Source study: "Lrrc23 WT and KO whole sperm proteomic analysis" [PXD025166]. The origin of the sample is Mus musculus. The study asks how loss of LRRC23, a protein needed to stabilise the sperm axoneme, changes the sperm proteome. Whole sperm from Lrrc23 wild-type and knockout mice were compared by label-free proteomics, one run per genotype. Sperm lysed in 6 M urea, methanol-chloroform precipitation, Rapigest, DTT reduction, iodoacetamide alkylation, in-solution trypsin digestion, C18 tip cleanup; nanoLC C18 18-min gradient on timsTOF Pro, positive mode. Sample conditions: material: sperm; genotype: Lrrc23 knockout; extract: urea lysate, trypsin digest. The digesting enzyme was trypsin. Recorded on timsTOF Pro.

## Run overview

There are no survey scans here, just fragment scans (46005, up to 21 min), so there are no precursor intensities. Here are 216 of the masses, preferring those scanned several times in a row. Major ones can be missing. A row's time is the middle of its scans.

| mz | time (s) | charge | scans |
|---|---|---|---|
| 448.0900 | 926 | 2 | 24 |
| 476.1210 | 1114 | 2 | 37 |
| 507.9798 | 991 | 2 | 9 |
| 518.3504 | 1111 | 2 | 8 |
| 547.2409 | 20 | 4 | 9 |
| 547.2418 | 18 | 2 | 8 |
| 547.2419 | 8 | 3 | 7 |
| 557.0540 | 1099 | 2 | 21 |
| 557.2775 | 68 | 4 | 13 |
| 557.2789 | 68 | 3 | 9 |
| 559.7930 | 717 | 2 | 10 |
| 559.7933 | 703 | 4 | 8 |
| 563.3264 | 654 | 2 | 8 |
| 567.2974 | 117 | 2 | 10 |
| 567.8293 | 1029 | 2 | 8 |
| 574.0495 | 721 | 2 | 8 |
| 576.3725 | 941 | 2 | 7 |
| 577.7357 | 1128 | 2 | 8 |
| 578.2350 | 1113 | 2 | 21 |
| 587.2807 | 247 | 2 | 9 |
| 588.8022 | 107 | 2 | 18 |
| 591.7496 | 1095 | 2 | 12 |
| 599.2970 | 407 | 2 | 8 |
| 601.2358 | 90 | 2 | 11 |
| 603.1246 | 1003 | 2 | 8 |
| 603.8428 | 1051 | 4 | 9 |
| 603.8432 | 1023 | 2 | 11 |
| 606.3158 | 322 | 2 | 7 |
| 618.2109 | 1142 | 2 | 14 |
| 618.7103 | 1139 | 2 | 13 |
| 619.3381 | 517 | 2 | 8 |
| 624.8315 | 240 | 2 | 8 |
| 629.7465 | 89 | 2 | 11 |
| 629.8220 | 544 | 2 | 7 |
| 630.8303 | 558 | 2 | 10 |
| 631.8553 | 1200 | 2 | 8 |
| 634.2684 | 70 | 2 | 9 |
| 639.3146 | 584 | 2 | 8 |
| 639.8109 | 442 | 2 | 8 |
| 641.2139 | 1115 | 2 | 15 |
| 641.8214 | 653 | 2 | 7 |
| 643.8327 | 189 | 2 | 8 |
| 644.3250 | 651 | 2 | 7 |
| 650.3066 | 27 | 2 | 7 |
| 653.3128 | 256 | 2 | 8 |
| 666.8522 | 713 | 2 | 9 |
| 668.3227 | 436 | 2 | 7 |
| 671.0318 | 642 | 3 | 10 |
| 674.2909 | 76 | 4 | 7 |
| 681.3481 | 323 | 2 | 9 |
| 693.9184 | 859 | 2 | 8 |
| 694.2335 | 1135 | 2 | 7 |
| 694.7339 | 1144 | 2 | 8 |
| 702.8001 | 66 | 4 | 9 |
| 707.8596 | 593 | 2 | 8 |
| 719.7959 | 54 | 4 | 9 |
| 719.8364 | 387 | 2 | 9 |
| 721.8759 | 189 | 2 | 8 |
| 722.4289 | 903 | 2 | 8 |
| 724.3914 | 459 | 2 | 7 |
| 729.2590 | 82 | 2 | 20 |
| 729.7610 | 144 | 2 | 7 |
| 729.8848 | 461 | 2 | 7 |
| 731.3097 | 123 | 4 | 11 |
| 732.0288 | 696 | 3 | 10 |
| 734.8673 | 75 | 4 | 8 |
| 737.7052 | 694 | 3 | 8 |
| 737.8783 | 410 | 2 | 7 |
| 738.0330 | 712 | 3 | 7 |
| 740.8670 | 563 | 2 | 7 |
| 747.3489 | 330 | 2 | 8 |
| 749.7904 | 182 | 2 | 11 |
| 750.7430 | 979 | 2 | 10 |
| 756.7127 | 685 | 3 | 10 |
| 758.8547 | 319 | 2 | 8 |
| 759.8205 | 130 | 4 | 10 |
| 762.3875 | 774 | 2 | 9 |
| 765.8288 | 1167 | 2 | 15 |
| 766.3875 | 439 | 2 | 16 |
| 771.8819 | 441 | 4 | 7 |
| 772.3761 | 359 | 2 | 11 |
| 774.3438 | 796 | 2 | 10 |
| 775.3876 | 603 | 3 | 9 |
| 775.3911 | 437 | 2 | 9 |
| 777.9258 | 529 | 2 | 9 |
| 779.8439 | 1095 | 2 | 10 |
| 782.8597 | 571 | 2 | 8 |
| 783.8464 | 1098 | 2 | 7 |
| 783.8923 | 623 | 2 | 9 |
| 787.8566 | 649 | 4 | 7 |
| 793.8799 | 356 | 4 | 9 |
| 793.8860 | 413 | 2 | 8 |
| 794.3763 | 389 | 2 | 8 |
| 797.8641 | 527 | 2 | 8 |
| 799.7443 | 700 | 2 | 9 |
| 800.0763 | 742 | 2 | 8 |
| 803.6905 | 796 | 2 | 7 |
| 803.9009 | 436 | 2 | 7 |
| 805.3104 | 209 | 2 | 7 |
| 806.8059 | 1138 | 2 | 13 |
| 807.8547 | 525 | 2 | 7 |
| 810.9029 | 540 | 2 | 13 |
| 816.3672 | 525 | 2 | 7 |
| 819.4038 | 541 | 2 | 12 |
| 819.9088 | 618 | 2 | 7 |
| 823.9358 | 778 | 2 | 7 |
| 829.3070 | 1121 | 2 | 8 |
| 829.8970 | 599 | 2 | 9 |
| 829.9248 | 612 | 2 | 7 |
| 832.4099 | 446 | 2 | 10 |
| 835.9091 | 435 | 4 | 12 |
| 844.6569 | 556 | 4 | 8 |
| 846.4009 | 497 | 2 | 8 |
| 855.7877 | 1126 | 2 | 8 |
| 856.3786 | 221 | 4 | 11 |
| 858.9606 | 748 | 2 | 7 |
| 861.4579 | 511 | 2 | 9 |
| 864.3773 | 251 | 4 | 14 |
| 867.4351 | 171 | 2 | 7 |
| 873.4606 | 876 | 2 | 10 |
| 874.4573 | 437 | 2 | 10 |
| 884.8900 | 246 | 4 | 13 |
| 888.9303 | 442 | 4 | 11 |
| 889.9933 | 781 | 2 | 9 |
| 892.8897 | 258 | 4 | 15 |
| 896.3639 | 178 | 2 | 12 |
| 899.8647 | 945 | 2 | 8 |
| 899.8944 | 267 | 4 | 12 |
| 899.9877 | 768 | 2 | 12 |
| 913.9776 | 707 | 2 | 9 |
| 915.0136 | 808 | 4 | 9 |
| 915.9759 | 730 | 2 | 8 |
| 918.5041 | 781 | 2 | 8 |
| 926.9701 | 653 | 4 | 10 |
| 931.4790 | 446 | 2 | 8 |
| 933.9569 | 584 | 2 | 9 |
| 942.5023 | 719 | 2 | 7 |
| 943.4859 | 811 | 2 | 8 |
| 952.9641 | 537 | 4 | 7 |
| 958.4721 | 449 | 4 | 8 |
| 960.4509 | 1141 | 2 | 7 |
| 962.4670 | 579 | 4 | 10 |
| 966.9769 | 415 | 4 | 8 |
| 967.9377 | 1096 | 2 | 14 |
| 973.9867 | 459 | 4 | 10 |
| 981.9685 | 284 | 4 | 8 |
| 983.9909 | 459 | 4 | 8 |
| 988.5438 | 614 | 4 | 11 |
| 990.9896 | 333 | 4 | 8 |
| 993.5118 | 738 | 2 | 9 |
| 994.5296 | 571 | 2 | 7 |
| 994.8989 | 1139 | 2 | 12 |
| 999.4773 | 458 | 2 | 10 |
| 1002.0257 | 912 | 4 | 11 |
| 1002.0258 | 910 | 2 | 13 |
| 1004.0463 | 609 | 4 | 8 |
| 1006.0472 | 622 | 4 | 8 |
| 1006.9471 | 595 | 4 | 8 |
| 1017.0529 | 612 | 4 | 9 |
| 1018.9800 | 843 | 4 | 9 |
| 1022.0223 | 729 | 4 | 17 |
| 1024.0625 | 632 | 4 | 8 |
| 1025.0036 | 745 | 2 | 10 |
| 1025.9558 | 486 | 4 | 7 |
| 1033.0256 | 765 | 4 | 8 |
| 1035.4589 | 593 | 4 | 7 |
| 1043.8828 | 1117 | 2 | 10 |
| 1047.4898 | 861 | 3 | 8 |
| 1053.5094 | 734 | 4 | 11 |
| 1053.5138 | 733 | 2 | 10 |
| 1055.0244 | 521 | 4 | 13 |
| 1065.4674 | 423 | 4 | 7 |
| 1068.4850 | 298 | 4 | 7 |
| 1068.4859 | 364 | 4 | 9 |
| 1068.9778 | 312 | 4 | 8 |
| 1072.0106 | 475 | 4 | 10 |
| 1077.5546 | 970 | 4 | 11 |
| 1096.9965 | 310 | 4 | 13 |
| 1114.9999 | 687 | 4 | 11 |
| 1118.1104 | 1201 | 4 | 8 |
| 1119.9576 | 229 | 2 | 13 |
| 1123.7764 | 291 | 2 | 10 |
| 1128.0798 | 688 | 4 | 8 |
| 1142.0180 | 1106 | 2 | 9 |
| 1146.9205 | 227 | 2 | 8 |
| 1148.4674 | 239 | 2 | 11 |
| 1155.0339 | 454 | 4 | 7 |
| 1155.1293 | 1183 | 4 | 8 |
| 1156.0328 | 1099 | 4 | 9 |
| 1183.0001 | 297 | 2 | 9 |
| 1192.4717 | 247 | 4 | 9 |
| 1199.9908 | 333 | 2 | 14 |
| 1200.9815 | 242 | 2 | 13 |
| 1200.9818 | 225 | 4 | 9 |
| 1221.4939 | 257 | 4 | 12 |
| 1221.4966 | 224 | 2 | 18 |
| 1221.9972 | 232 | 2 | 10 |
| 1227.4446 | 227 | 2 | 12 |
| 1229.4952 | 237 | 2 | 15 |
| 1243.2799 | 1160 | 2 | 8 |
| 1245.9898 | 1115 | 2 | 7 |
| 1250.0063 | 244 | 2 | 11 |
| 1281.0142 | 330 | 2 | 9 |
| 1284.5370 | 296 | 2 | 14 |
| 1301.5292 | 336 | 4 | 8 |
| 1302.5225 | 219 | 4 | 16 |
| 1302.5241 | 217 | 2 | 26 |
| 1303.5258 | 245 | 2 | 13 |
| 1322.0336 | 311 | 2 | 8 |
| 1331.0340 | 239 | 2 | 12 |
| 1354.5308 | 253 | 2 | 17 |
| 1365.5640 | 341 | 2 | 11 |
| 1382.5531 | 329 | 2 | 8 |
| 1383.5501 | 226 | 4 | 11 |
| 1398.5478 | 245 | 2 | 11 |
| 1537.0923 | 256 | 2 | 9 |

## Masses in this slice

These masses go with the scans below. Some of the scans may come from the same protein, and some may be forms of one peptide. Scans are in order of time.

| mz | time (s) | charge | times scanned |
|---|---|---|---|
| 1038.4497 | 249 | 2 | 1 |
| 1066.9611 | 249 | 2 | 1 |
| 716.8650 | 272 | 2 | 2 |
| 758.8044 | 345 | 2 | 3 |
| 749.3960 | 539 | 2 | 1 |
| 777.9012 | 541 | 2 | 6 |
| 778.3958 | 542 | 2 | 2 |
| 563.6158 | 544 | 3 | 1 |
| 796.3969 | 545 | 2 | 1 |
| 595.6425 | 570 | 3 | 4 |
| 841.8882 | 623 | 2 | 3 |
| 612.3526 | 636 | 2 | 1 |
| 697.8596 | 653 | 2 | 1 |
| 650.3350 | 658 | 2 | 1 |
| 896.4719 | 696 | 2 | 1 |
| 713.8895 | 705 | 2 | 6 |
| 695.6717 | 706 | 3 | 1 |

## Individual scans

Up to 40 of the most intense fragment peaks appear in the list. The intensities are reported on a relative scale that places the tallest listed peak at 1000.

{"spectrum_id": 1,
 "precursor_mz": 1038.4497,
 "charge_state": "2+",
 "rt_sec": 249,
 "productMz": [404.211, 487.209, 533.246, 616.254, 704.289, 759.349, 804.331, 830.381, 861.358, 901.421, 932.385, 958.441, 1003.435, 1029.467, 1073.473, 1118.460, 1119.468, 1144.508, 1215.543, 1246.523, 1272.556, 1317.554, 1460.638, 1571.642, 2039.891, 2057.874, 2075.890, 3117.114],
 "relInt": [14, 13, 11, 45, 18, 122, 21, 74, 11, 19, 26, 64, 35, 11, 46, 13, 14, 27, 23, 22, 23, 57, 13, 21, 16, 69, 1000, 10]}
Peaks accounted for: 404.211 = y4; 533.246 = y5; 759.349 = y7; 830.381 = y8; 901.421 = y9; 958.441 = y10; 1073.473 = y11; 1144.508 = y12; 1215.543 = y13; 1272.556 = y14; 1460.638 = y16; 487.209 = b6; 616.254 = b7; 804.331 = b9; 861.358 = b10; 932.385 = b11; 1003.435 = b12; 1118.460 = b13; 1246.523 = b15; 1317.554 = b16; 1571.642 = y17-18; 1029.467 = prec-18^2+; 2075.890 = prec; 1119.468 = b13 iso1
Top candidate: AGEASAESTGAADGAAPEEGEAK 0.99

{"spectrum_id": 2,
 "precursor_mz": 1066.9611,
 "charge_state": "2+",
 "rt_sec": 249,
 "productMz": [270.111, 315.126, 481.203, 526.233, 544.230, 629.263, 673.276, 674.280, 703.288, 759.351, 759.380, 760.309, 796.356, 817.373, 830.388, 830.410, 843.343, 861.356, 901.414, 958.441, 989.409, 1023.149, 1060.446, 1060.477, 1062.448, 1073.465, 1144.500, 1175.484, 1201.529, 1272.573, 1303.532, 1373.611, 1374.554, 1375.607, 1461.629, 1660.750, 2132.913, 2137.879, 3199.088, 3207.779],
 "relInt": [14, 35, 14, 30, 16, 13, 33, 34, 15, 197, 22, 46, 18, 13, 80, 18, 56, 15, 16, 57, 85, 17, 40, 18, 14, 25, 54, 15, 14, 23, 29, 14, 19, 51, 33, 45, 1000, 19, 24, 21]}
Against scan 1, the neutral mass is about 57.02 Da heavier. Shared peaks include that scan's y7, y8, y9, y10, y11, y12 and y14. Shifted by that mass: that scan's b6 to 544.230, b7 to 673.276, b9 to 861.356, b11 to 989.409, b12 to 1060.446.
Peaks accounted for: 759.351 = y7; 830.388 = y8; 901.414 = y9; 958.441 = y10; 1073.465 = y11; 1144.500 = y12; 1272.573 = y14; 1373.611 = y15; 1660.750 = y18; 315.126 = b3; 544.230 = b6; 673.276 = b7; 760.309 = b8; 861.356 = b9; 989.409 = b11; 1060.446 = b12; 1175.484 = b13; 1303.532 = b15; 1374.554 = b16; 526.233 = b6-18; 843.343 = b9-18; 2132.913 = prec
Top candidate: [Carbamidomethyl]-AGEASAESTGAADGAAPEEGEAK 0.70

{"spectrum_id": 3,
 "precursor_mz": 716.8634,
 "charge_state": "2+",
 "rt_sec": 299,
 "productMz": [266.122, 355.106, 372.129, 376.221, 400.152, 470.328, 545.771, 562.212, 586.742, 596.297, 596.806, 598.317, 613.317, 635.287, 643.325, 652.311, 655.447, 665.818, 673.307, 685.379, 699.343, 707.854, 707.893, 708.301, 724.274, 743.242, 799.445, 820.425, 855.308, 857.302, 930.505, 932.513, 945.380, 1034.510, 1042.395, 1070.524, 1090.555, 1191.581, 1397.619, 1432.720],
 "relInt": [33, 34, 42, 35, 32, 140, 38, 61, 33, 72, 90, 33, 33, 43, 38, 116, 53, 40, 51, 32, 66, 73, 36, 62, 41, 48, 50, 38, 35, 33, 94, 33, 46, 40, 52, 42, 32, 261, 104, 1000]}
Peaks accounted for: 470.328 = y4; 655.447 = y5; 930.505 = y7; 545.771 = y8^2+; 1191.581 = y9; 596.297 = y9^2+; 945.380 = b7-18; 707.854 = prec-18^2+; 1432.720 = prec
Top candidate: LQTC[Carbamidomethyl]C[Carbamidomethyl]DK[Carbamidomethyl]PLLK 0.75

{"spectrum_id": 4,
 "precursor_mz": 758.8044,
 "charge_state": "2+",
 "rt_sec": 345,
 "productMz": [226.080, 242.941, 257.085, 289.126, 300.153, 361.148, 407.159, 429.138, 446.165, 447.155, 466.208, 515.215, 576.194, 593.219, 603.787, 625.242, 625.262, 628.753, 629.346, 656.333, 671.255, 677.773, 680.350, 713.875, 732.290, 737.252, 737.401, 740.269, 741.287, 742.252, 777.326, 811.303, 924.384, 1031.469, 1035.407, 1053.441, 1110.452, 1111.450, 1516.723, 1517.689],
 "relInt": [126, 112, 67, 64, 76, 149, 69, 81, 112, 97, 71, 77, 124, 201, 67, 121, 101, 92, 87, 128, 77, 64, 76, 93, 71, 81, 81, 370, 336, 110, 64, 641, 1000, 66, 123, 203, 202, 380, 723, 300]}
Peaks accounted for: 625.242 = y4; 740.269 = y5; 811.303 = y6; 924.384 = y7; 1053.441 = y8; 1110.452 = y9; 407.159 = b3; 593.219 = b5; 777.326 = b7; 1035.407 = y8-18; 628.753 = y10-17^2+; 226.080 = b2-18; 446.165 = b4-18; 447.155 = b4-17; 576.194 = b5-17; 300.153 = int. GEL
Top candidate: ENYGELADC[Carbamidomethyl]C[Carbamidomethyl]TK[Carbamidomethyl] 0.25; or ENYGELAD[Carbamidomethyl]C[Carbamidomethyl]C[Carbamidomethyl]TK 0.05

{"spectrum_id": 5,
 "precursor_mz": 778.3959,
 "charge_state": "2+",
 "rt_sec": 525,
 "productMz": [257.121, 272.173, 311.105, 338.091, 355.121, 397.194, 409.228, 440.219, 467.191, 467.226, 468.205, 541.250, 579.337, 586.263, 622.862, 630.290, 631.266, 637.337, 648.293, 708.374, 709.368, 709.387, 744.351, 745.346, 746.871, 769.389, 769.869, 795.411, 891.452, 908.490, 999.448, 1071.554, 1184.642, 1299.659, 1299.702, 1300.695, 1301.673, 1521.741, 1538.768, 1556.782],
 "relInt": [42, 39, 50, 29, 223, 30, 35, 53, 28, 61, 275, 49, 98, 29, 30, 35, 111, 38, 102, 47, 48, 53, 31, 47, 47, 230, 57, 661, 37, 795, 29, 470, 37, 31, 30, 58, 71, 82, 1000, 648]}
Peaks accounted for: -
Top candidate: unidentified

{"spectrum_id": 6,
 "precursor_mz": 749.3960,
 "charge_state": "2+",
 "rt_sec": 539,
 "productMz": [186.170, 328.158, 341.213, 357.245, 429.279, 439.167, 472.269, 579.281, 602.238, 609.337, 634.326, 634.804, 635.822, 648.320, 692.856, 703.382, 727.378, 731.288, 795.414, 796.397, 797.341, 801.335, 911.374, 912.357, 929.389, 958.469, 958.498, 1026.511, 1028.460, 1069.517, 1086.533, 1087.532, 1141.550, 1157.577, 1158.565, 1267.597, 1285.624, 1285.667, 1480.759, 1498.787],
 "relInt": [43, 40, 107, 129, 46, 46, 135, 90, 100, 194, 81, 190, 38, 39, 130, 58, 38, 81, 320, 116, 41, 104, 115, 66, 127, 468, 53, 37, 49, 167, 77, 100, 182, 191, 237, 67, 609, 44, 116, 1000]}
Peaks accounted for: 357.245 = y3; 472.269 = y4; 609.337 = y5; 795.414 = y6; 958.469 = y7; 1086.533 = y8; 1157.577 = y9; 579.281 = y9^2+; 1285.624 = y10; 692.856 = y11^2+; 341.213 = b3; 703.382 = b6; 1026.511 = b8; 1141.550 = b9; 1069.517 = y8-17; 1267.597 = y10-18; 634.326 = y10-18^2+; 634.804 = y10-17^2+; 328.158 = int. QAQ; 1087.532 = y8 iso1
Top candidate: LVQAQYWHDPIK 0.99

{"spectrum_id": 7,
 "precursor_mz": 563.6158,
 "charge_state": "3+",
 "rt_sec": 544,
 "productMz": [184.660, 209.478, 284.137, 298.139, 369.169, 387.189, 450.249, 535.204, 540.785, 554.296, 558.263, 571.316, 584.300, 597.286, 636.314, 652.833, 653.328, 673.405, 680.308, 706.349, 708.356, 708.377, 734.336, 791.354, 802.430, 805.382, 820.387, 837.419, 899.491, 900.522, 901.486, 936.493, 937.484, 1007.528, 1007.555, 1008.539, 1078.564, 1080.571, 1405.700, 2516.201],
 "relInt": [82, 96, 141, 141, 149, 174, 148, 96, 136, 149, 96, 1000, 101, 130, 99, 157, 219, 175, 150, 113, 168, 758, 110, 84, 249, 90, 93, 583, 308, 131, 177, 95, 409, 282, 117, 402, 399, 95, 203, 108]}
Peaks accounted for: 571.316 = y5; 708.377 = y6; 837.419 = y7; 936.493 = y8; 1007.528 = y9; 1078.564 = y10; 652.833 = y12^2+; 1405.700 = y13; 284.137 = b2; 554.296 = y5-17; 820.387 = y7-17; 298.139 = int. PEA; 597.286 = int. PEAAVE; 653.328 = y12^2+ iso1
Top candidate: PWTPEAAVEHPEAVR 0.99

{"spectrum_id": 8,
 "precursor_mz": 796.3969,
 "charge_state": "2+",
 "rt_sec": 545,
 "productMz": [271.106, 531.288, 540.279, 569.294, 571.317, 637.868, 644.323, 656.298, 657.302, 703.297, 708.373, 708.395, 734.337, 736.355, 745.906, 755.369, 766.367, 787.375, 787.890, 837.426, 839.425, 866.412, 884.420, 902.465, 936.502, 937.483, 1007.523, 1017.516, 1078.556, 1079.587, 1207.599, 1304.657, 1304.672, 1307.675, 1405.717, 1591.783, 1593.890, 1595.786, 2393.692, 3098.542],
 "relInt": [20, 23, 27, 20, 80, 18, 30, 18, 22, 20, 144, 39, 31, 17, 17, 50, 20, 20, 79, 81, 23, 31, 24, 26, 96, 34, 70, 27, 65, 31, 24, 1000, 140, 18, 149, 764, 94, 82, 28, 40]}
Compared with scan 7, this peptide measures about 97.05 Da lighter. The peaks in common include scan 7's y5, y6, y7, y8, y9, y10 and y13.
Peaks accounted for: 571.317 = y5; 708.373 = y6; 837.426 = y7; 936.502 = y8; 1007.523 = y9; 1078.556 = y10; 1207.599 = y11; 1304.657 = y12; 1405.717 = y13; 656.298 = b6; 755.369 = b7; 884.420 = b8; 644.323 = y12-17^2+; 866.412 = b8-18; 787.890 = prec-17^2+; 1591.783 = prec
Top candidate: WTPEAAVEHPEAVR 0.99

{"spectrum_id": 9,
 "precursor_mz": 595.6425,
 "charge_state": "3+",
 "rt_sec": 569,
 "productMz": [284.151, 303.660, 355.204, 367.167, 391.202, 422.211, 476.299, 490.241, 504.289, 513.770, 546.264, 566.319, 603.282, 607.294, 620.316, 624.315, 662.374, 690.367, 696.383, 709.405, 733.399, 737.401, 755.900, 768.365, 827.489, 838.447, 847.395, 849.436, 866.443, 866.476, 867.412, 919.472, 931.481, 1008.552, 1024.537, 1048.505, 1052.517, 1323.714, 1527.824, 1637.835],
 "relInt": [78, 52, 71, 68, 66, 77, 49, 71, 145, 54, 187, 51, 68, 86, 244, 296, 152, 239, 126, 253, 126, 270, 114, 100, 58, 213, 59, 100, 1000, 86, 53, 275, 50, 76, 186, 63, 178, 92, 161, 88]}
Peaks accounted for: 620.316 = y6; 733.399 = y7; 919.472 = y8; 1048.505 = y9; 284.151 = b5^2+; 624.315 = b6; 737.401 = b7; 866.443 = b8; 1052.517 = b9; 546.264 = y5-17; 603.282 = y6-17; 422.211 = b4-17; 607.294 = b6-17; 303.660 = b6-18^2+; 849.436 = b8-17; 709.405 = a7; 838.447 = a8
Top candidate: QRPGQGLEWIGYINPG 0.90

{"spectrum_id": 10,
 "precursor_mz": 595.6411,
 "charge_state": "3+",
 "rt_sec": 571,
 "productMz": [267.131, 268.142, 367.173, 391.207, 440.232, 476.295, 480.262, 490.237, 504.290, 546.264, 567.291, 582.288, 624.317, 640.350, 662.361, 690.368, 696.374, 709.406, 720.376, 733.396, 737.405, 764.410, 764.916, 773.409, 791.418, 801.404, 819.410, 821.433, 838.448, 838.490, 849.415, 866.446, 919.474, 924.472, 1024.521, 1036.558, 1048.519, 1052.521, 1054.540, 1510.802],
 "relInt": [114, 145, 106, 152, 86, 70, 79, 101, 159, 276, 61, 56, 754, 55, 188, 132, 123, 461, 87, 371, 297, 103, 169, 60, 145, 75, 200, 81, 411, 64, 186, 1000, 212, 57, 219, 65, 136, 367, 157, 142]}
The same precursor as scan 9 and at about the same time. Shared peaks include scan 9's b6, b7, b8, b9, y7, y8 and y9.
Peaks accounted for: 733.396 = y7; 919.474 = y8; 1048.519 = y9; 567.291 = b5; 624.317 = b6; 737.405 = b7; 866.446 = b8; 1052.521 = b9; 546.264 = y5-17; 268.142 = b2-17; 720.376 = b7-17; 849.415 = b8-17; 709.406 = a7; 838.448 = a8; 582.288 = int. PGQGLE
Top candidate: QRPGQGLEWIGYINPG 0.90

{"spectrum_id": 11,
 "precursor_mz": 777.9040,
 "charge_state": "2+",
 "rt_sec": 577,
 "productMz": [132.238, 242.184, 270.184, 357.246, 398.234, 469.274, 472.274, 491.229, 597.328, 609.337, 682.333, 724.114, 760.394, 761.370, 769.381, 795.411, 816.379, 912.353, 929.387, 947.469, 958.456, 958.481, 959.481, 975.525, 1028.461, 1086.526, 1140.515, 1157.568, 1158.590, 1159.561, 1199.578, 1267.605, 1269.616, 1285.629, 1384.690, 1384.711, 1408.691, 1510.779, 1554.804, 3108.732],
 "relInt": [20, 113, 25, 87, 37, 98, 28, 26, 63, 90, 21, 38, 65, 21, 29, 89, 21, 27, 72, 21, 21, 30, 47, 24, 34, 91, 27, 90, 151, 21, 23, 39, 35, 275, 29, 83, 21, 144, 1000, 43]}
Relative to scan 6, this peptide measures about 57.02 Da heavier. Shared peaks include that scan's y3, y4, y5, y6, y7, y8, y9 and y10. Moved by the same mass: scan 6's b3 to 398.234, b6 to 760.394.
Peaks accounted for: 357.246 = y3; 472.274 = y4; 609.337 = y5; 795.411 = y6; 958.481 = y7; 1086.526 = y8; 1157.568 = y9; 1285.629 = y10; 1384.711 = y11; 270.184 = b2; 398.234 = b3; 469.274 = b4; 597.328 = b5; 760.394 = b6; 1408.691 = b11; 1267.605 = y10-18; 242.184 = a2; 769.381 = prec-17^2+; 1554.804 = prec
Top candidate: [Carbamidomethyl]-LVQAQYWHDPIK 0.90

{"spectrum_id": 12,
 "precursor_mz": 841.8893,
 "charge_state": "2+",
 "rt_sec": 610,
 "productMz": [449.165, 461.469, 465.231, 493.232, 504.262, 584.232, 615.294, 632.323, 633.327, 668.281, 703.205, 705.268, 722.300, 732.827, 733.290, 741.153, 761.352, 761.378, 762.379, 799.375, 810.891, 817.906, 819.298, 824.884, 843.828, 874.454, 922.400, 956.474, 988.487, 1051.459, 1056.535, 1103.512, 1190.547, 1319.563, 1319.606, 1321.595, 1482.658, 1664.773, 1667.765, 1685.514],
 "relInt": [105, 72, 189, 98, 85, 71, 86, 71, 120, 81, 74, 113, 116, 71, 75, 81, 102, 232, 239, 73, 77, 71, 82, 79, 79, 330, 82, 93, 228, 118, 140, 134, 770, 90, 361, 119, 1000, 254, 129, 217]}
Peaks accounted for: 504.262 = y4; 632.323 = y5; 761.378 = y6; 874.454 = y7; 988.487 = y8; 1103.512 = y9; 1190.547 = y10; 1319.606 = y11; 1482.658 = y12; 493.232 = b4; 922.400 = b8; 1051.459 = b9; 615.294 = y5-17; 732.827 = y12-18^2+; 465.231 = a4
Top candidate: SLYESDNLEQDLEK 0.99

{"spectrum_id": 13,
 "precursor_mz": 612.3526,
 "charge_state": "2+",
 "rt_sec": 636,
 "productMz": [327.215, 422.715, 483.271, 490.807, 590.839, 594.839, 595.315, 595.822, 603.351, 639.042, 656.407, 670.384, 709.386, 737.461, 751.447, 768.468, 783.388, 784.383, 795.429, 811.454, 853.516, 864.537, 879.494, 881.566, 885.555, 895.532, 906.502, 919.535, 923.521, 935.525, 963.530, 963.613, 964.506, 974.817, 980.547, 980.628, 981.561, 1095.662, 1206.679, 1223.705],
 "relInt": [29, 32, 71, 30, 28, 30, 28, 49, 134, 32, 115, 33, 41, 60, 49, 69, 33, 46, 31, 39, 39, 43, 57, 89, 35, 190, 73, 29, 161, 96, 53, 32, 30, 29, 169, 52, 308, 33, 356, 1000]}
Peaks accounted for: 768.468 = y7; 881.566 = y8; 980.628 = y9; 490.807 = y9^2+; 1095.662 = y10; 709.386 = b6; 923.521 = b8; 980.547 = b9; 751.447 = y7-17; 864.537 = y8-17; 963.613 = y9-17; 595.315 = b5-17; 906.502 = b8-17; 963.530 = b9-17; 895.532 = a8; 603.351 = prec-18^2+; 1223.705 = prec
Top candidate: QDVLRPTLGPK 0.99

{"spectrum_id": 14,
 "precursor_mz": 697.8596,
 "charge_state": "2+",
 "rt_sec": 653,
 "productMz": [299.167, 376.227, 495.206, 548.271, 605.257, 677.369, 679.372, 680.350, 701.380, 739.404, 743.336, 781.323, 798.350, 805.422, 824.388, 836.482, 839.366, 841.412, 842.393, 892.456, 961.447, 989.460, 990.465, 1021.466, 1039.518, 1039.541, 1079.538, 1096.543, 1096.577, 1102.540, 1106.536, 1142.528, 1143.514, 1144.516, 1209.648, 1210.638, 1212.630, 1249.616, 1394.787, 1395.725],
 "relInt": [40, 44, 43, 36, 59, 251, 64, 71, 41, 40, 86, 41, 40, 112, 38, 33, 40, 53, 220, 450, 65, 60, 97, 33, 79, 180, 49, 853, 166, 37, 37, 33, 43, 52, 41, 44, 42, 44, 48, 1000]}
Peaks accounted for: 677.369 = y6; 805.422 = y7; 892.456 = y8; 1039.541 = y9; 1096.543 = y10; 1209.648 = y11; 299.167 = b3; 1079.538 = y10-17
Top candidate: NAIGFSQGGQFLR 0.99

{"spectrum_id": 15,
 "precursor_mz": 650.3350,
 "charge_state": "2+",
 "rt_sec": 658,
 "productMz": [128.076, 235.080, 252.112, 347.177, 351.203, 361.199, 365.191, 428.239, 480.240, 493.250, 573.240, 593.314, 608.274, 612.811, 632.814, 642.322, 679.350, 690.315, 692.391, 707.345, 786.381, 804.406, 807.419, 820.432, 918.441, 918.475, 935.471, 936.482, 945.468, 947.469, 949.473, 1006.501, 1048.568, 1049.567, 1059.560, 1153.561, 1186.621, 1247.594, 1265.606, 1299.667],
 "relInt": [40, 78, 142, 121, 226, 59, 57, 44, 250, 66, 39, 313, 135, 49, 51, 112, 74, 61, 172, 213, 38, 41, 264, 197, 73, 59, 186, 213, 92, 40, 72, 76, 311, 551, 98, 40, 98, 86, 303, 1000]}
Peaks accounted for: 351.203 = y3; 480.240 = y4; 692.391 = y6; 807.419 = y7; 935.471 = y8; 1048.568 = y9; 593.314 = y10^2+; 252.112 = b2; 365.191 = b3; 493.250 = b4; 608.274 = b5; 707.345 = b6; 820.432 = b7; 949.473 = b8; 1006.501 = b9; 1153.561 = b10; 918.441 = y8-17; 235.080 = b2-17; 347.177 = b3-18; 690.315 = b6-17; 679.350 = a6; 1299.667 = prec; 936.482 = y8 iso1
Top candidate: NHLQDVLEGFK 0.99

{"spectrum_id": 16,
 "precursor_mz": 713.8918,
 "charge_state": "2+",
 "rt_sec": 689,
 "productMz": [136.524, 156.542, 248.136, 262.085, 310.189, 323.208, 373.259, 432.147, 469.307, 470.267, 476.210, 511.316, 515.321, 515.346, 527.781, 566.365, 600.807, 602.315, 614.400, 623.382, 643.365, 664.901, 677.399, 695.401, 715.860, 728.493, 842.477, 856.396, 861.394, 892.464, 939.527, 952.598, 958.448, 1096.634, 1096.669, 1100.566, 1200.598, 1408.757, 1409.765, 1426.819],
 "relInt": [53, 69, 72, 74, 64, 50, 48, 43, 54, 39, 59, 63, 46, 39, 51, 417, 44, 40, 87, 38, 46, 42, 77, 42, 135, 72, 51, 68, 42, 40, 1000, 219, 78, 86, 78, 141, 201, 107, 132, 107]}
Peaks accounted for: 469.307 = y4; 566.365 = y5; 695.401 = y6; 842.477 = y7; 939.527 = y8; 470.267 = y8^2+; 1200.598 = y10; 600.807 = y10^2+; 677.399 = y6-18; 262.085 = int. TC[Carbamidomethyl]; 323.208 = int. PPK
Top candidate: ILTC[Carbamidomethyl]PFEPPKPK 0.99

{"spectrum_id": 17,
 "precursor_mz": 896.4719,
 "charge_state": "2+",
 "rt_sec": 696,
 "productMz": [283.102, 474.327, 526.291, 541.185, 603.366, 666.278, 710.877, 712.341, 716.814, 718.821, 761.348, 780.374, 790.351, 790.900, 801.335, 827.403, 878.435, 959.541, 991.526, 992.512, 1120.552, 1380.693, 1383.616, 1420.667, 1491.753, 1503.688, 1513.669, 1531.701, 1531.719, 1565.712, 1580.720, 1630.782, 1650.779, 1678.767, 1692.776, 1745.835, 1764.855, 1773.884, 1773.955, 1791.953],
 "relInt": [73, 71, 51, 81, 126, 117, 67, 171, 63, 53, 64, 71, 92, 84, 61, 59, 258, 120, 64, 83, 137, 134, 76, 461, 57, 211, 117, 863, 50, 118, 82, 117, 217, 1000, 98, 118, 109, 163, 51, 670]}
Peaks accounted for: 474.327 = y4; 603.366 = y5; 959.541 = y8; 1380.693 = y12; 526.291 = b5; 1491.753 = y13-17
Top candidate: VLAQNSGYDLQETLIK 0.90

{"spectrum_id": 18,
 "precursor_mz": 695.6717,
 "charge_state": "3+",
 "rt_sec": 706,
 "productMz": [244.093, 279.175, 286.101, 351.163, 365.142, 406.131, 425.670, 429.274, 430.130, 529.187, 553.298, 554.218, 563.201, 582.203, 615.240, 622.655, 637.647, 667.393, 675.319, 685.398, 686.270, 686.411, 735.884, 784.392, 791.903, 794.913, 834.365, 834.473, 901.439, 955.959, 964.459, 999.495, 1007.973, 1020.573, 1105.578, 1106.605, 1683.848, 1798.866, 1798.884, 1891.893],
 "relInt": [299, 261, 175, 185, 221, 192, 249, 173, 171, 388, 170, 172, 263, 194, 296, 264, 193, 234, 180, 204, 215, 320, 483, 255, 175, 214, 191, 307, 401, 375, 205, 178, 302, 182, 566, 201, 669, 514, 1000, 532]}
Peaks accounted for: 429.274 = y4; 279.175 = y5^2+; 685.398 = y6; 1105.578 = y9; 553.298 = y9^2+; 791.903 = y13^2+; 1683.848 = y14; 1798.884 = y15; 686.270 = b7-18
Top candidate: ASQDTNSYLSWFQQKPGK 0.40

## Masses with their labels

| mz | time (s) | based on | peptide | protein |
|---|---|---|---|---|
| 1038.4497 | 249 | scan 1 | AGEASAESTGAADGAAPEEGEAK | Basp1 |
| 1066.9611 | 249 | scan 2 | [Carbamidomethyl]-AGEASAESTGAADGAAPEEGEAK (uncertain) | Basp1, if the peptide is right |
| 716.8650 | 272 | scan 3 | LQTC[Carbamidomethyl]C[Carbamidomethyl]DK[Carbamidomethyl]PLLK (uncertain) | Alb, if the peptide is right |
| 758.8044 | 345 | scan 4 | ENYGELADC[Carbamidomethyl]C[Carbamidomethyl]TK[Carbamidomethyl] (only a guess) | Alb, if the peptide is right |
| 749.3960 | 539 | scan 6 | LVQAQYWHDPIK | Ppt1 |
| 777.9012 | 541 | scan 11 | [Carbamidomethyl]-LVQAQYWHDPIK | Ppt1 |
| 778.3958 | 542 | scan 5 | unknown | - |
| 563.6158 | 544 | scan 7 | PWTPEAAVEHPEAVR | Bhmt |
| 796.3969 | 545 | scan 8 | WTPEAAVEHPEAVR | Bhmt |
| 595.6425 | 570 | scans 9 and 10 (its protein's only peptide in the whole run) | QRPGQGLEWIGYINPG | Ig heavy chain V region 93G7 (P01746) (rests on one peptide) |
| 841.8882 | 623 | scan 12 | SLYESDNLEQDLEK | Ace |
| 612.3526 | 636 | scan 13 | QDVLRPTLGPK | Cct6b |
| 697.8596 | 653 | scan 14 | NAIGFSQGGQFLR | Ppt1 |
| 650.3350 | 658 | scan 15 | NHLQDVLEGFK | - |
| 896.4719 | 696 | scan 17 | VLAQNSGYDLQETLIK | Cct6b |
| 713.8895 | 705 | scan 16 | ILTC[Carbamidomethyl]PFEPPKPK | Cct5 |
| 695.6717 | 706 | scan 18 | ASQDTNSYLSWFQQKPGK (only a guess) | - |

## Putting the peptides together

- Scans 6, 11 and 14: 2 peptides of Palmitoyl-protein thioesterase 1 (Ppt1, O88531). These scans cover residues 110-122 and 180-191 of its 306 residues.
- Scans 7 and 8: 2 peptides of Betaine--homocysteine S-methyltransferase 1 (Bhmt, O35490). These scans cover residues 43-57 of its 407 residues.
- Scans 13 and 17: 2 peptides of T-complex protein 1 subunit zeta-2 (Cct6b, Q61390). These scans cover residues 31-41 and 450-465 of its 531 residues.